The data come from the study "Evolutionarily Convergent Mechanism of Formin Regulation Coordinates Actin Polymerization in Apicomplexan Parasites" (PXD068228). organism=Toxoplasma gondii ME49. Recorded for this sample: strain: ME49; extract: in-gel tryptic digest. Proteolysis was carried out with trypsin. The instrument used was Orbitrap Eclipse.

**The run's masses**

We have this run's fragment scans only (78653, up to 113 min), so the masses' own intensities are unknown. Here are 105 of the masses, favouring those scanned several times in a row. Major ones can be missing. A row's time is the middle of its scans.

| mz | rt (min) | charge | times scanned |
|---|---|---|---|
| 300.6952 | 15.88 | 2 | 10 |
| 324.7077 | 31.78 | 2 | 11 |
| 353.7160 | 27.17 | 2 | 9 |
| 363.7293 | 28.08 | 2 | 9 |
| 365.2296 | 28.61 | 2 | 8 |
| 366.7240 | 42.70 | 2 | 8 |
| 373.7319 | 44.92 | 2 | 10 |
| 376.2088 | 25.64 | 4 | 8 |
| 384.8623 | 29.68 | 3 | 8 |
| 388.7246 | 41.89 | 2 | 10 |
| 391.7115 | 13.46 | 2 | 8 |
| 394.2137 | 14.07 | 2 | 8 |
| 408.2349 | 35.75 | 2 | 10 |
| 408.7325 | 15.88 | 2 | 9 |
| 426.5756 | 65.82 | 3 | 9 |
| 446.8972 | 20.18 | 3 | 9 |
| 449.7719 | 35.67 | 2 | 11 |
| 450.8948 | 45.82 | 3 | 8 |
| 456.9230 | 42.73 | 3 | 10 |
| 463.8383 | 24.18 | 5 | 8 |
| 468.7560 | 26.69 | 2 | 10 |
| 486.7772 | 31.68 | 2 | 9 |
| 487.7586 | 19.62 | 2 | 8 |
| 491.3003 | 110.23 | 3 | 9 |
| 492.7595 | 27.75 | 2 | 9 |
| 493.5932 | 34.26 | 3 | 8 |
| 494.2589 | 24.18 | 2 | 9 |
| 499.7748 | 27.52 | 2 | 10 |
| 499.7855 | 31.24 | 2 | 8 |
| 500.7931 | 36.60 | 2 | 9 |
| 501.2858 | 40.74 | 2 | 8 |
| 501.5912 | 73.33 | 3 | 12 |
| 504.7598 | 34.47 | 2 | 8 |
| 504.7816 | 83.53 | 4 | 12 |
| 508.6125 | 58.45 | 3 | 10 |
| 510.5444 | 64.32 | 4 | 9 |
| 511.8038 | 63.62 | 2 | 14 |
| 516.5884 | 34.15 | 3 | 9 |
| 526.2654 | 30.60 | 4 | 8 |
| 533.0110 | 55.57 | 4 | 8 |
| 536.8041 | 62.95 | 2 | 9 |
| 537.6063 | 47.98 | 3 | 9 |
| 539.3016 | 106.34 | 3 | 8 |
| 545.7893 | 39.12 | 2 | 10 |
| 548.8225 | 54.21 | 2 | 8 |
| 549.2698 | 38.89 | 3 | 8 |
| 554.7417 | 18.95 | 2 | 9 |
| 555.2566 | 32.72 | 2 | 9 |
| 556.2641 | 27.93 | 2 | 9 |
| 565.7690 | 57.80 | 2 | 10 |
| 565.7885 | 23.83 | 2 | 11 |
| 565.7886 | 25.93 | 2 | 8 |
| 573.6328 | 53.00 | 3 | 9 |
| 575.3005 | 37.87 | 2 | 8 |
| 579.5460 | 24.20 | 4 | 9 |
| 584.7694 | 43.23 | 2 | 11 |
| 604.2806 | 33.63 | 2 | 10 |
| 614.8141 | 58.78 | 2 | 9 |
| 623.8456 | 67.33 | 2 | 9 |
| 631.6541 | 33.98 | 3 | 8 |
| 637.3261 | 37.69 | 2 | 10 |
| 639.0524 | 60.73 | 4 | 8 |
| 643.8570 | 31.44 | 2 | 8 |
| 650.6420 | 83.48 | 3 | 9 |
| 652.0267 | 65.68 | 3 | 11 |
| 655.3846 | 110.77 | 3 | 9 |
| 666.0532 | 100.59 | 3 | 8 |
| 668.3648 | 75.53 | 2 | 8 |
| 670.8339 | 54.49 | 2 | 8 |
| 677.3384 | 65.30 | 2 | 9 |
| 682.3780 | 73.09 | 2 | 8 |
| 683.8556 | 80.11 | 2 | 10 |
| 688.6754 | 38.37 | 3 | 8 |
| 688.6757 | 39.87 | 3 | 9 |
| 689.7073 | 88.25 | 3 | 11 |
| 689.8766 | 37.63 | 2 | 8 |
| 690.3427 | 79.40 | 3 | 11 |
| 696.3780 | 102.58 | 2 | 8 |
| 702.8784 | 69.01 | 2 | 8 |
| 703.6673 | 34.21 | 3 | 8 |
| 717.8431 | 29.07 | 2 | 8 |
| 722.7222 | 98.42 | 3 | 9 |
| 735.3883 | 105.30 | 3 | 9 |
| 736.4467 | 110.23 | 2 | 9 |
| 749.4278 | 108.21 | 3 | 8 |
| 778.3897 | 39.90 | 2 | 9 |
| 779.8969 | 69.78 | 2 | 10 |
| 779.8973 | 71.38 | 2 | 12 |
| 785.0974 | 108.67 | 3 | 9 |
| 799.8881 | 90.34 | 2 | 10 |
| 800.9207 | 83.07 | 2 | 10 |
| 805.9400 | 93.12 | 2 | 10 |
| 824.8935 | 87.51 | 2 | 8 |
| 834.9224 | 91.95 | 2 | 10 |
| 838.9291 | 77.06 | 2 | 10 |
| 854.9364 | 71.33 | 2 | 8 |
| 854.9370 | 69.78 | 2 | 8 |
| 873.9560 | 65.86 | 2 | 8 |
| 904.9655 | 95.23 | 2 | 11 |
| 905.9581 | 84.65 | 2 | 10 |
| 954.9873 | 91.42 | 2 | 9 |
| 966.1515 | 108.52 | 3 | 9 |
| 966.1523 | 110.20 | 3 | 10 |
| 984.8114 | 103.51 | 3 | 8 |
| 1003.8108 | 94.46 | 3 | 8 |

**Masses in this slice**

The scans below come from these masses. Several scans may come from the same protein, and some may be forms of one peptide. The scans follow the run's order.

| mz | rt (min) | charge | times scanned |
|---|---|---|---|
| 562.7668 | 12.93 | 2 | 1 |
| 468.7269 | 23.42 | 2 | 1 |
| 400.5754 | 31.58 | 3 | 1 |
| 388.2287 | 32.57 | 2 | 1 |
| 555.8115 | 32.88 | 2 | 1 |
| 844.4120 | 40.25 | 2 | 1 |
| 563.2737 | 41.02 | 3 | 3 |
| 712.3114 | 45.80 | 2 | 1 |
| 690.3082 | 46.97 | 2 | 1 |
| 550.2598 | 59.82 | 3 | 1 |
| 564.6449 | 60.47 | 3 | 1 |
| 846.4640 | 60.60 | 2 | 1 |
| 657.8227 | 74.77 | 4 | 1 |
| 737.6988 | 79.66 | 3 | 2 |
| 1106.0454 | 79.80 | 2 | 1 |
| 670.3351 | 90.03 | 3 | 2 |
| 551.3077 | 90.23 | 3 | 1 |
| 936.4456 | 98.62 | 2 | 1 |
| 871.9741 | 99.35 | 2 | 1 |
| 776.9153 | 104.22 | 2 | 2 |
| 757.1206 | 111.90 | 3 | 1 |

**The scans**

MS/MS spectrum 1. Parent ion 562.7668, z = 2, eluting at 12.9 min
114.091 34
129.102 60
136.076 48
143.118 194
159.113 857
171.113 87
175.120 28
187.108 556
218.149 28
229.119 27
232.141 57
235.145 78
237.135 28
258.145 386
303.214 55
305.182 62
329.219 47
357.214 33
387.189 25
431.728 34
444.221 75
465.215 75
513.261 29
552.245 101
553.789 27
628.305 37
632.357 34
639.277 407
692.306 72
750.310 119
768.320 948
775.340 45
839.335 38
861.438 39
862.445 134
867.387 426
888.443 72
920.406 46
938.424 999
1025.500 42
Top candidate: SVAVESSC(cam)SAK [99%]
From: E1 ubiquitin-activating enzyme (TGME49_290290, S8G8F6)
Matched peaks: y1-H2O (129.10); int. VA-CO (143.12); a2 (159.11); int. VA (171.11); b2 (187.11); y2 (218.15); int. VE (229.12); b3 (258.15); y3 (305.18); a4 (329.22); b4 (357.21); int. AVES (387.19); y4 (465.22); y5 (552.25); y6 (639.28); y7-H2O (750.31); y7 (768.32); y8 (867.39); y9-H2O (920.41); y9 (938.42)

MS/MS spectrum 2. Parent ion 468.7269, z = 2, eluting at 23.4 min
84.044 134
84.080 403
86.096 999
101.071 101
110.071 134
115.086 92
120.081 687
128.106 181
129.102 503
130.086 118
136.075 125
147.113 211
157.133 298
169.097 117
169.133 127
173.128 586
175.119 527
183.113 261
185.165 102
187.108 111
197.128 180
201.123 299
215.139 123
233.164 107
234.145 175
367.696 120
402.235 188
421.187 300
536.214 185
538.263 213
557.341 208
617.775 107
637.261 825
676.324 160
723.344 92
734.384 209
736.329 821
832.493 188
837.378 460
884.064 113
Top candidate: VTVTDMDR [99%]
From: E1 ubiquitin-activating enzyme (TGME49_290290, S8G8F6)
Matched peaks: a2 (173.13); y1 (175.12); b2-H2O (183.11); b2 (201.12); y3 (421.19); y4 (536.21); y5 (637.26); y6 (736.33); y7 (837.38)

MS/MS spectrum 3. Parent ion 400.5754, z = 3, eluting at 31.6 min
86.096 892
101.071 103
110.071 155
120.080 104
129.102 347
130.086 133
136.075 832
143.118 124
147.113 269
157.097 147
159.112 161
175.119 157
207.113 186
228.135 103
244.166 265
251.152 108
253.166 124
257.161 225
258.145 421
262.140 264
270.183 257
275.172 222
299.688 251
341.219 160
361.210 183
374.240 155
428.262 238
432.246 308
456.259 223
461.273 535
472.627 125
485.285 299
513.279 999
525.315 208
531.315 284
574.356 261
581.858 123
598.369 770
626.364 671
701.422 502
Top candidate: LRGEGILSVQK [99%]
From: E1 ubiquitin-activating enzyme (TGME49_290290, S8G8F6)
Matched peaks: imm. L/I (86.10); imm. Q (101.07); y1-H2O (129.10); y1-NH3 (130.09); y1 (147.11); int. VQ (228.14); b2-NH3 (253.17); y2-H2O (257.16); y2-NH3 (258.15); y2 (275.17); y3 (374.24); a4 (428.26); b4 (456.26); y4 (461.27); a5 (485.29); b5 (513.28); y5 (574.36); a6 (598.37); b6 (626.36)

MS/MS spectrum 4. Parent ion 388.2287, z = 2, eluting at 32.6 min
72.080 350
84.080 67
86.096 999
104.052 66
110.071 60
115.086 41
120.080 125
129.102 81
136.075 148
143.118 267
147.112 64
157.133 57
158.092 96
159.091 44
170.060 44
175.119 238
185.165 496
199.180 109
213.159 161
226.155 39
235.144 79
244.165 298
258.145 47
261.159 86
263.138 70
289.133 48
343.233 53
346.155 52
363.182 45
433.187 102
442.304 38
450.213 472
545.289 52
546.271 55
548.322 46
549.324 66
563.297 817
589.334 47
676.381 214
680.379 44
Top candidate: VLISGMR [99%]
From: E1 ubiquitin-activating enzyme (TGME49_290290, S8G8F6)
Matched peaks: imm. V (72.08); imm. L/I (86.10); imm. M (104.05); y1-NH3 (158.09); y1 (175.12); a2 (185.17); b2 (213.16); int. ISG (258.15); y2-NH3 (289.13); y3-NH3 (346.16); y3 (363.18); y4-NH3 (433.19); y4 (450.21); y5-H2O (545.29); y5-NH3 (546.27); y5 (563.30); y6 (676.38)

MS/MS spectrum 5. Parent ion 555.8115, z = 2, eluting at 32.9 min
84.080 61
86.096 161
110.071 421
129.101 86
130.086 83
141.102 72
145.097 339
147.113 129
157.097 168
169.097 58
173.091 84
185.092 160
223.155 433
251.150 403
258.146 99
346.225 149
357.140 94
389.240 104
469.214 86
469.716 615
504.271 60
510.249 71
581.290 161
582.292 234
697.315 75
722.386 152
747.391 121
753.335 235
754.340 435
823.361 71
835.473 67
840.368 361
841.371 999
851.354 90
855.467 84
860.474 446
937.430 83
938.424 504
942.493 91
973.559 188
Top candidate: HLLATADLEK [99%]
From: E1 ubiquitin-activating enzyme (TGME49_290290, S8G8F6)
Matched peaks: imm. K-NH3 (84.08); imm. L/I (86.10); imm. H (110.07); y1-H2O (129.10); y1-NH3 (130.09); y1 (147.11); a2 (223.16); b2 (251.15); y2-H2O (258.15); b3-H2O (346.23); y3 (389.24); y4 (504.27); b7 (722.39); y7 (747.39); b8 (835.47); y8 (860.47); y9 (973.56)
Further peaks fit a co-eluting peptide: TAPSGDAMFGR, 2+, precursor 555.26. Ions: b2 (173.09); y4 (510.25); y5 (581.29); y7 (753.34); y8 (840.37)

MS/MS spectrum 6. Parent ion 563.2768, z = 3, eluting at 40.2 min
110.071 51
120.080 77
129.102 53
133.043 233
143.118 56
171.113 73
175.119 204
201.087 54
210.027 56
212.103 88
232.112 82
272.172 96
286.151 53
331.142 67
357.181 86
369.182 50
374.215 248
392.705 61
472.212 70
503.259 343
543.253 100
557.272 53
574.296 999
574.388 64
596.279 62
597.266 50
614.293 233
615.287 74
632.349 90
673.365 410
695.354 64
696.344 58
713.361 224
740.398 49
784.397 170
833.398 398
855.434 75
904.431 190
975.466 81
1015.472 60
Top candidate: AGSQQAAVAAC(cam)VAEAQR [99%]
From: E1 ubiquitin-activating enzyme (TGME49_290290, S8G8F6)
Matched peaks: imm. C(cam) (133.04); int. AV-CO (143.12); int. AV (171.11); y1 (175.12); int. AE (201.09); y2-NH3 (286.15); int. AC(cam)V (331.14); y3 (374.22); b5 (472.21); y4 (503.26); b6 (543.25); parent-H2O 3+ (557.27); y5 (574.30); b7-H2O (596.28); b7-NH3 (597.27); b7 (614.29); y6 (673.37); b8-H2O (695.35); b8 (713.36); b9 (784.40); y7 (833.40); b10 (855.43); y8 (904.43); y9 (975.47); b11 (1015.47)

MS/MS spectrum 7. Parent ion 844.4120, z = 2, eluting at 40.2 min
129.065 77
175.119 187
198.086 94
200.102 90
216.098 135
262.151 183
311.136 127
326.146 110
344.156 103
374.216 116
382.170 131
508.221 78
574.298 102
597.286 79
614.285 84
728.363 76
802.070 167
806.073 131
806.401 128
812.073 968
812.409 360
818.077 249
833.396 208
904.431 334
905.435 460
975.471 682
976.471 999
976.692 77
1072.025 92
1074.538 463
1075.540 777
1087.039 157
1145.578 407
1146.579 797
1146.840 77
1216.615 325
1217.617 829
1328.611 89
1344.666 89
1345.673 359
The same neutral mass as scan 6, at another charge and at about the same time. The peaks in common include that scan's b7, y1, y3, y5, y7, y8 and y9.
Top candidate: AGSQQAAVAAC(cam)VAEAQR [99%]
From: E1 ubiquitin-activating enzyme (TGME49_290290, S8G8F6)
Matched peaks: b2 (129.07); y1 (175.12); b3-H2O (198.09); b3 (216.10); b4-H2O (326.15); b4 (344.16); y3 (374.22); y5 (574.30); b7 (614.29); y14-NH3 2+ (728.36); y7 (833.40); y8 (904.43); y9 (975.47); y10 (1074.54); y11 (1145.58); y12 (1216.62); y13 (1344.67)

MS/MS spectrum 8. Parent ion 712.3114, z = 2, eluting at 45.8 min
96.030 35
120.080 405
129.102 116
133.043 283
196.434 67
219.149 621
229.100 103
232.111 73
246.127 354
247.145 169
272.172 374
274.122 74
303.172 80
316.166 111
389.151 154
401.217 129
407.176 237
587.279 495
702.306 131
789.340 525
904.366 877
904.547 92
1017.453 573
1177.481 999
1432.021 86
Top candidate: FVC(cam)LDSDGEEPR [99%]
From: E1 ubiquitin-activating enzyme (TGME49_290290, S8G8F6)
Matched peaks: imm. F (120.08); imm. C(cam) (133.04); a2 (219.15); int. C(cam)L-CO (246.13); b2 (247.15); y2 (272.17); int. C(cam)L (274.12); int. C(cam)LD (389.15); y3 (401.22); b3 (407.18); y5 (587.28); y6 (702.31); y7 (789.34); y8 (904.37); y9 (1017.45); y10 (1177.48)

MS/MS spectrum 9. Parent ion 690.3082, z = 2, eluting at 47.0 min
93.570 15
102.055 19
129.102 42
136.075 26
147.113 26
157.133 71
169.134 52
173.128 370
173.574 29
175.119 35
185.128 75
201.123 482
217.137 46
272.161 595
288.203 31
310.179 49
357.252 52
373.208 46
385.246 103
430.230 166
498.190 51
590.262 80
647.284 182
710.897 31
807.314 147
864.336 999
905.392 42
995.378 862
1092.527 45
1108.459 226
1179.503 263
Top candidate: SLALMGC(cam)GC(cam)GPEK [99%]
From: E1 ubiquitin-activating enzyme (TGME49_290290, S8G8F6)
Matched peaks: imm. E (102.06); y1-H2O (129.10); y1 (147.11); int. LA-CO (157.13); a2 (173.13); int. LA (185.13); b2 (201.12); b3 (272.16); a4 (357.25); y3 (373.21); b4 (385.25); y4 (430.23); y9 2+ (498.19); y5 (590.26); y6 (647.28); y7 (807.31); y8 (864.34); y9 (995.38); y10 (1108.46); y11 (1179.50)

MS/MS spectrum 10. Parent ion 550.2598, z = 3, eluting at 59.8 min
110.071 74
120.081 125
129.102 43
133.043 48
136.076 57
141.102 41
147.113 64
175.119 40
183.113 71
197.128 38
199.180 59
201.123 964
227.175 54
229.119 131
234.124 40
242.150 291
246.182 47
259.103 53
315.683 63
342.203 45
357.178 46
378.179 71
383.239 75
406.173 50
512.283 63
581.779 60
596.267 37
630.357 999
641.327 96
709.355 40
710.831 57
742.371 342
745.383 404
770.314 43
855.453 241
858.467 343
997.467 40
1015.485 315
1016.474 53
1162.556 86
Top candidate: DLGSNFC(cam)LTEEHVK [99%]
From: E1 ubiquitin-activating enzyme (TGME49_290290, S8G8F6)
Matched peaks: imm. H (110.07); imm. F (120.08); y1-H2O (129.10); imm. C(cam) (133.04); y1 (147.11); a2 (201.12); b2 (229.12); y2 (246.18); int. GSN (259.10); y3 (383.24); int. GSNF (406.17); y4 (512.28); y9 2+ (581.78); y5 (641.33); y12 2+ (710.83); y6 (742.37); y7 (855.45); y8-H2O (997.47); y8 (1015.49); y9 (1162.56)
Further peaks fit a co-eluting peptide: GAILDPASLSR, 2+, precursor 550.31. Ions: y1 (175.12); b3 (242.15); y6 (630.36); y7 (745.38); y8 (858.47)

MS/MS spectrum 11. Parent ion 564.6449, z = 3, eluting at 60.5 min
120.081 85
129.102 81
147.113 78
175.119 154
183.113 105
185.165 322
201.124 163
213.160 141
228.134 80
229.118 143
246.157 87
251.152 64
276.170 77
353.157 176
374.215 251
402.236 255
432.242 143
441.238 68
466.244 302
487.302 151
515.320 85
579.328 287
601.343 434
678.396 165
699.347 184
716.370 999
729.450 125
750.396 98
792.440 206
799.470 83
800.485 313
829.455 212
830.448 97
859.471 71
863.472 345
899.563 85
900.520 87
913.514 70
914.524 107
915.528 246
Top candidate: SQHIIVNALDNIQAR [99%]
From: E1 ubiquitin-activating enzyme (TGME49_290290, S8G8F6)
Matched peaks: y1 (175.12); int. IV-CO (185.17); int. LD-CO (201.12); int. IV (213.16); int. NI (228.13); int. LD (229.12); y2 (246.16); int. HI (251.15); b3 (353.16); y3 (374.22); b8 2+ (432.24); b4 (466.24); y4 (487.30); b5 (579.33); y5 (601.34); b6 (678.40); y6-NH3 (699.35); y6 (716.37); b14-H2O 2+ (750.40); b7 (792.44); y7 (829.46); b8 (863.47)

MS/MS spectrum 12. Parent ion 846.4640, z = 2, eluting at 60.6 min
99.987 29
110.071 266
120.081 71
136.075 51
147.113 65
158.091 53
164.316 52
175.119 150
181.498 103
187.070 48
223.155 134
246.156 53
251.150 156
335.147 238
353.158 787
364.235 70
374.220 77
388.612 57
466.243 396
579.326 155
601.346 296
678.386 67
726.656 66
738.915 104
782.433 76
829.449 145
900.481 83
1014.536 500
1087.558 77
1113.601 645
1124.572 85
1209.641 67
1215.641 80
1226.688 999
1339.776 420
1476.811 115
The same neutral mass as scan 11, at another charge and at about the same time. The peaks in common include scan 11's b4, b5, b6, y1, y2, y3, y5 and y7.
Top candidate: SQHIIVNALDNIQAR [99%]
From: E1 ubiquitin-activating enzyme (TGME49_290290, S8G8F6)
Matched peaks: imm. H (110.07); y1-NH3 (158.09); y1 (175.12); int. HI-CO (223.16); y2 (246.16); int. HI (251.15); b3-H2O (335.15); b3 (353.16); int. HII (364.24); y3 (374.22); b4 (466.24); b5 (579.33); y5 (601.35); b6 (678.39); y13 2+ (738.92); y7 (829.45); y8 (900.48); y9 (1014.54); y10 (1113.60); y11 (1226.69); y12 (1339.78); y13 (1476.81)

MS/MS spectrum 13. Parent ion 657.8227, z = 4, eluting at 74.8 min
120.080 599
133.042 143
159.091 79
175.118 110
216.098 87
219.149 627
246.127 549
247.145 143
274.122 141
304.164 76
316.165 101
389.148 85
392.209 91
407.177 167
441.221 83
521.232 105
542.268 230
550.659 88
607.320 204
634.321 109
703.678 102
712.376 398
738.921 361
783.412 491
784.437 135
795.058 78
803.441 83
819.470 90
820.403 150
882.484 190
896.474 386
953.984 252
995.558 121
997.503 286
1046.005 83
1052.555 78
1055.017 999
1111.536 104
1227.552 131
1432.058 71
Top candidate: FVC(cam)LDSDGEEPREVIVAGITHER [99%]
From: E1 ubiquitin-activating enzyme (TGME49_290290, S8G8F6)
Matched peaks: imm. F (120.08); imm. C(cam) (133.04); y1 (175.12); a2 (219.15); int. C(cam)L-CO (246.13); b2 (247.15); int. C(cam)L (274.12); y2 (304.16); int. C(cam)LD (389.15); y7 2+ (392.21); b3 (407.18); y3 (441.22); y4 (542.27); y19 3+ (703.68); y6 (712.38); y13 2+ (738.92); y7 (783.41); y14 2+ (803.44); y8 (882.48); y16 2+ (896.47); y17 2+ (953.98); y9 (995.56); y18 2+ (997.50); y19-H2O 2+ (1046.01); y19 2+ (1055.02)

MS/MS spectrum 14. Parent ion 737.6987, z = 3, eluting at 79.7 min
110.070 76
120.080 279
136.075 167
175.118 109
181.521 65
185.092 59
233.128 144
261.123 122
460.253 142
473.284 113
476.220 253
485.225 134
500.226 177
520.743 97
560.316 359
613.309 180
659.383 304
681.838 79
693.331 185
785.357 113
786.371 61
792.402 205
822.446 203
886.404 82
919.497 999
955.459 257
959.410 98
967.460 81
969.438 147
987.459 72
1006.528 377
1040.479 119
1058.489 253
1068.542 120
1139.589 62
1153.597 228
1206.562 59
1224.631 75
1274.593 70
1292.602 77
Top candidate: HSFQIGDTTAFSPYVSGGIAR [99%]
From: E1 ubiquitin-activating enzyme (TGME49_290290, S8G8F6)
Matched peaks: imm. H (110.07); imm. F (120.08); imm. Y (136.08); y1 (175.12); int. SP (185.09); int. PY-CO (233.13); int. PY (261.12); y9 2+ (460.25); y5 (473.28); b9-H2O 2+ (485.23); b4 (500.23); b10-H2O 2+ (520.74); y6 (560.32); b5 (613.31); y7 (659.38); b7 (785.36); y8 (822.45); b8 (886.40); y9 (919.50); b9-H2O (969.44); b9 (987.46); y10 (1006.53); b10-H2O (1040.48); b10 (1058.49); y11 (1153.60); y12 (1224.63); b12-H2O (1274.59); b12 (1292.60)

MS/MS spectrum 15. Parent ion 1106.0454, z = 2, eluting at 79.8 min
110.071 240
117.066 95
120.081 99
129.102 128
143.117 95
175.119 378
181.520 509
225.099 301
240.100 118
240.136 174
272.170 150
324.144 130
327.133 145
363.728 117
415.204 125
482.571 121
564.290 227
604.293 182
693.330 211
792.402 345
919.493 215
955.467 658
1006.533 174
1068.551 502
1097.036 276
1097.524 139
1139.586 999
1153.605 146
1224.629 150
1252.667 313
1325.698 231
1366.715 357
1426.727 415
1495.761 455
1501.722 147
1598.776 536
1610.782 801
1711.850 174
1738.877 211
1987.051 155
The same neutral mass as scan 14, at another charge and at about the same time. Recurring here: that scan's y1, y9, y10, y11 and y12.
Top candidate: HSFQIGDTTAFSPYVSGGIAR [99%]
From: E1 ubiquitin-activating enzyme (TGME49_290290, S8G8F6)
Matched peaks: imm. H (110.07); imm. F (120.08); y1 (175.12); b2 (225.10); y9 (919.49); y10 (1006.53); parent-H2O 2+ (1097.04); parent-NH3 2+ (1097.52); y11 (1153.61); y12 (1224.63); y13 (1325.70); y14 (1426.73); y16 (1598.78); y17 (1711.85)

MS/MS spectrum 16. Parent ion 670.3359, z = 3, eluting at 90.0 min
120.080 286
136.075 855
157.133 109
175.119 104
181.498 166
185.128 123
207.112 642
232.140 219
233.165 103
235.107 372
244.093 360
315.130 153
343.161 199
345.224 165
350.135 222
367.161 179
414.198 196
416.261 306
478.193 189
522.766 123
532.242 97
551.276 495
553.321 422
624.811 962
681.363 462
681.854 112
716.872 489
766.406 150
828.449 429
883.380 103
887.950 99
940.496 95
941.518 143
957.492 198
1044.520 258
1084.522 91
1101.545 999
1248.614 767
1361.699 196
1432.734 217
Top candidate: YADQVALFGSEFQHALGR [99%]
From: E1 ubiquitin-activating enzyme (TGME49_290290, S8G8F6)
Matched peaks: imm. F (120.08); imm. Y (136.08); int. AL-CO (157.13); y1 (175.12); int. AL (185.13); a2 (207.11); y2 (232.14); b2 (235.11); int. DQ (244.09); int. ADQ (315.13); int. DQV (343.16); y3 (345.22); b3 (350.14); int. ADQV (414.20); y4 (416.26); b4 (478.19); y9 2+ (522.77); y10 2+ (551.28); y5 (553.32); y11 2+ (624.81); y13 2+ (716.87); y14 2+ (766.41); y7 (828.45); y16 2+ (887.95); y8 (957.49); y9 (1044.52); y10-NH3 (1084.52); y10 (1101.55); y11 (1248.61); y12 (1361.70); y13 (1432.73)

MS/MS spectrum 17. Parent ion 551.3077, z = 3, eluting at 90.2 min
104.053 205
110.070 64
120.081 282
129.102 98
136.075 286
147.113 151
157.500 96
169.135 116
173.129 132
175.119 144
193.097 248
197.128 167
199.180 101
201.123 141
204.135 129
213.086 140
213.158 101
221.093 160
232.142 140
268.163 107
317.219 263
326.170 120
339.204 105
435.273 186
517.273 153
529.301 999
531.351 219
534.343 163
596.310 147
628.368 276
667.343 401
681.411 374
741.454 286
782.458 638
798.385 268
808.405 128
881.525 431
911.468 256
Top candidate: APVAAGEAMLIVPDLGK [99%]
From: E1 ubiquitin-activating enzyme (TGME49_290290, S8G8F6)
Matched peaks: imm. M (104.05); y1-H2O (129.10); y1 (147.11); int. PV-CO (169.14); int. PV (197.13); y2 (204.14); int. PD (213.09); int. IV (213.16); b3 (268.16); y3 (317.22); int. PDL (326.17); b4 (339.20); y5 (529.30); b7 (596.31); y6 (628.37); b8 (667.34); y7 (741.45); b9 (798.39); b10 (911.47)

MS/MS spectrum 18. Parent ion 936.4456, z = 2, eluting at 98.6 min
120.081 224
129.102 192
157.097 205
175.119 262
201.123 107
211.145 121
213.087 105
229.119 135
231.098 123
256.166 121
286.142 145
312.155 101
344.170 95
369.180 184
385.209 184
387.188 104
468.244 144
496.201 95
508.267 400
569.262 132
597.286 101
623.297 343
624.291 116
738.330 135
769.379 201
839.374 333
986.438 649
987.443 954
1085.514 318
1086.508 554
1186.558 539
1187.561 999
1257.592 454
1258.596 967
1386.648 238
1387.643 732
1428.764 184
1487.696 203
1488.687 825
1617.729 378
Top candidate: VGVETEATVFTDDFWR [99%]
From: E1 ubiquitin-activating enzyme (TGME49_290290, S8G8F6)
Matched peaks: imm. F (120.08); a2 (129.10); b2 (157.10); y1 (175.12); int. TV (201.12); int. ET-H2O (213.09); int. VE (229.12); int. ET (231.10); b3 (256.17); int. GVE (286.14); y2-NH3 (344.17); b4 (385.21); int. GVET (387.19); b5-H2O (468.24); y3 (508.27); b6-H2O (597.29); y4 (623.30); y5 (738.33); b8-H2O (769.38); y6 (839.37); y7 (986.44); y8 (1085.51); y9 (1186.56); y10 (1257.59); y11 (1386.65); y12 (1487.70)

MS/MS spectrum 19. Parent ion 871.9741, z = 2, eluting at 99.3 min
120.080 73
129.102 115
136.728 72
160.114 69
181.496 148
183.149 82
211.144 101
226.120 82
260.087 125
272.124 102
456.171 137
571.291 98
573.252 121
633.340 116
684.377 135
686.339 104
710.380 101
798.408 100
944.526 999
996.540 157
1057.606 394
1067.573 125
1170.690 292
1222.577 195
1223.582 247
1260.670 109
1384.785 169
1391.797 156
Top candidate: SDGVDVLLPTIC(cam)VLNK [90%]
From: E1 ubiquitin-activating enzyme (TGME49_290290, S8G8F6)
Matched peaks: y1-H2O (129.10); int. LP-CO (183.15); int. LP (211.14); b3 (260.09); int. DGV (272.12); b5-H2O (456.17); int. PTIC(cam)V (571.29); b6 (573.25); y5 (633.34); y12-NH3 2+ (684.38); b7 (686.34); y8 (944.53); y9 (1057.61); y10 (1170.69); y12 (1384.79)

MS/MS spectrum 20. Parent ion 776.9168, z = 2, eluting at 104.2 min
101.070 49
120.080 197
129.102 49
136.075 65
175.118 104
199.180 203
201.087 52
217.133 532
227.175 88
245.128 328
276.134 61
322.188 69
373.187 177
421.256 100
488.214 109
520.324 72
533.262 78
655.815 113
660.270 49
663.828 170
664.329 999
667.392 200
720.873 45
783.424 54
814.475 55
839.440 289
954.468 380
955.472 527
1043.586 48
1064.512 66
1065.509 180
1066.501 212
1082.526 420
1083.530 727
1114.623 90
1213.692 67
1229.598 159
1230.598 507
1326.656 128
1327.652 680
Top candidate: LLPFQDGDFVVFR [90%]
From: E1 ubiquitin-activating enzyme (TGME49_290290, S8G8F6)
Matched peaks: imm. Q (101.07); imm. F (120.08); y1 (175.12); a2 (199.18); b2 (227.18); y2 (322.19); int. PFQ (373.19); y3 (421.26); int. PFQD (488.21); y4 (520.32); y11 2+ (663.83); y5 (667.39); y7 (839.44); y8 (954.47); y9-H2O (1064.51); y9-NH3 (1065.51); y9 (1082.53); y10 (1229.60); y11 (1326.66)

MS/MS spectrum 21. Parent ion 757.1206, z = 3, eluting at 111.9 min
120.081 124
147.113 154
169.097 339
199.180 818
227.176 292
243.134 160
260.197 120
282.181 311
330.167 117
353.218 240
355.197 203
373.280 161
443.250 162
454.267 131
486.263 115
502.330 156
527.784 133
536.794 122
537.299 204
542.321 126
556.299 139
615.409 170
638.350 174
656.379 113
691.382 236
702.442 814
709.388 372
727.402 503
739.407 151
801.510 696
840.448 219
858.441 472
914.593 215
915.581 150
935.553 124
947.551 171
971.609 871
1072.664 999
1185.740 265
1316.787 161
Top candidate: IIPAIATTTAMITGLVSLELLK [99%]
From: E1 ubiquitin-activating enzyme (TGME49_290290, S8G8F6)
Matched peaks: y1 (147.11); int. PA (169.10); a2 (199.18); b2 (227.18); int. LE (243.13); y2 (260.20); int. IPA (282.18); int. SLE (330.17); int. PAIA (353.22); y3 (373.28); int. SLEL (443.25); int. PAIAT (454.27); y4 (502.33); y5 (615.41); y6 (702.44); y7 (801.51); y8 (914.59); b10-H2O (935.55); y9 (971.61); y10 (1072.66); y11 (1185.74); y12 (1316.79)

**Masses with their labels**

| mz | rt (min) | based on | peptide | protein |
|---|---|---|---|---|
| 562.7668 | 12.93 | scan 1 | SVAVESSC(cam)SAK | E1 ubiquitin-activating enzyme (S8G8F6) |
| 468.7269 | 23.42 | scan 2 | VTVTDMDR | E1 ubiquitin-activating enzyme (S8G8F6) |
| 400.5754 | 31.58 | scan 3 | LRGEGILSVQK | E1 ubiquitin-activating enzyme (S8G8F6) |
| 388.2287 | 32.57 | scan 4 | VLISGMR | E1 ubiquitin-activating enzyme (S8G8F6) |
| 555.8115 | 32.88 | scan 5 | HLLATADLEK | E1 ubiquitin-activating enzyme (S8G8F6) |
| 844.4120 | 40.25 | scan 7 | AGSQQAAVAAC(cam)VAEAQR | E1 ubiquitin-activating enzyme (S8G8F6) |
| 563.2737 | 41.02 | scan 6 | AGSQQAAVAAC(cam)VAEAQR | E1 ubiquitin-activating enzyme (S8G8F6) |
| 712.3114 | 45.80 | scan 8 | FVC(cam)LDSDGEEPR | E1 ubiquitin-activating enzyme (S8G8F6) |
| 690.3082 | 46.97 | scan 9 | SLALMGC(cam)GC(cam)GPEK | E1 ubiquitin-activating enzyme (S8G8F6) |
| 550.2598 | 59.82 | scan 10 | DLGSNFC(cam)LTEEHVK | E1 ubiquitin-activating enzyme (S8G8F6) |
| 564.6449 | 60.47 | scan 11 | SQHIIVNALDNIQAR | E1 ubiquitin-activating enzyme (S8G8F6) |
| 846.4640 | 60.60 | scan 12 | SQHIIVNALDNIQAR | E1 ubiquitin-activating enzyme (S8G8F6) |
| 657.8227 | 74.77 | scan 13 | FVC(cam)LDSDGEEPREVIVAGITHER | E1 ubiquitin-activating enzyme (S8G8F6) |
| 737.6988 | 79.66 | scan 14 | HSFQIGDTTAFSPYVSGGIAR | E1 ubiquitin-activating enzyme (S8G8F6) |
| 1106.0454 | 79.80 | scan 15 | HSFQIGDTTAFSPYVSGGIAR | E1 ubiquitin-activating enzyme (S8G8F6) |
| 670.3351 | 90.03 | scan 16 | YADQVALFGSEFQHALGR | E1 ubiquitin-activating enzyme (S8G8F6) |
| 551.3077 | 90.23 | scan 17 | APVAAGEAMLIVPDLGK | E1 ubiquitin-activating enzyme (S8G8F6) |
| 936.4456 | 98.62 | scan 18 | VGVETEATVFTDDFWR | E1 ubiquitin-activating enzyme (S8G8F6) |
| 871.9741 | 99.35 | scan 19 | SDGVDVLLPTIC(cam)VLNK | E1 ubiquitin-activating enzyme (S8G8F6) |
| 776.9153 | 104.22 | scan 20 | LLPFQDGDFVVFR | E1 ubiquitin-activating enzyme (S8G8F6) |
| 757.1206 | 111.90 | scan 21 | IIPAIATTTAMITGLVSLELLK | E1 ubiquitin-activating enzyme (S8G8F6) |

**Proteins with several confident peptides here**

- Scans 1, 2, 3, 4, 5, 6, 7, 8, 9, 10, 11, 12, 13, 14, 15, 16, 17, 18, 19, 20 and 21: 18 peptides of E1 ubiquitin-activating enzyme (TGME49_290290, S8G8F6). These scans cover residues 39-45, 75-88, 175-197, 208-220, 241-261, 280-296, 334-350, 450-467, 485-497, 501-508, 553-583, 679-689, 860-869, 918-939 and 1066-1092 of its 1092 residues.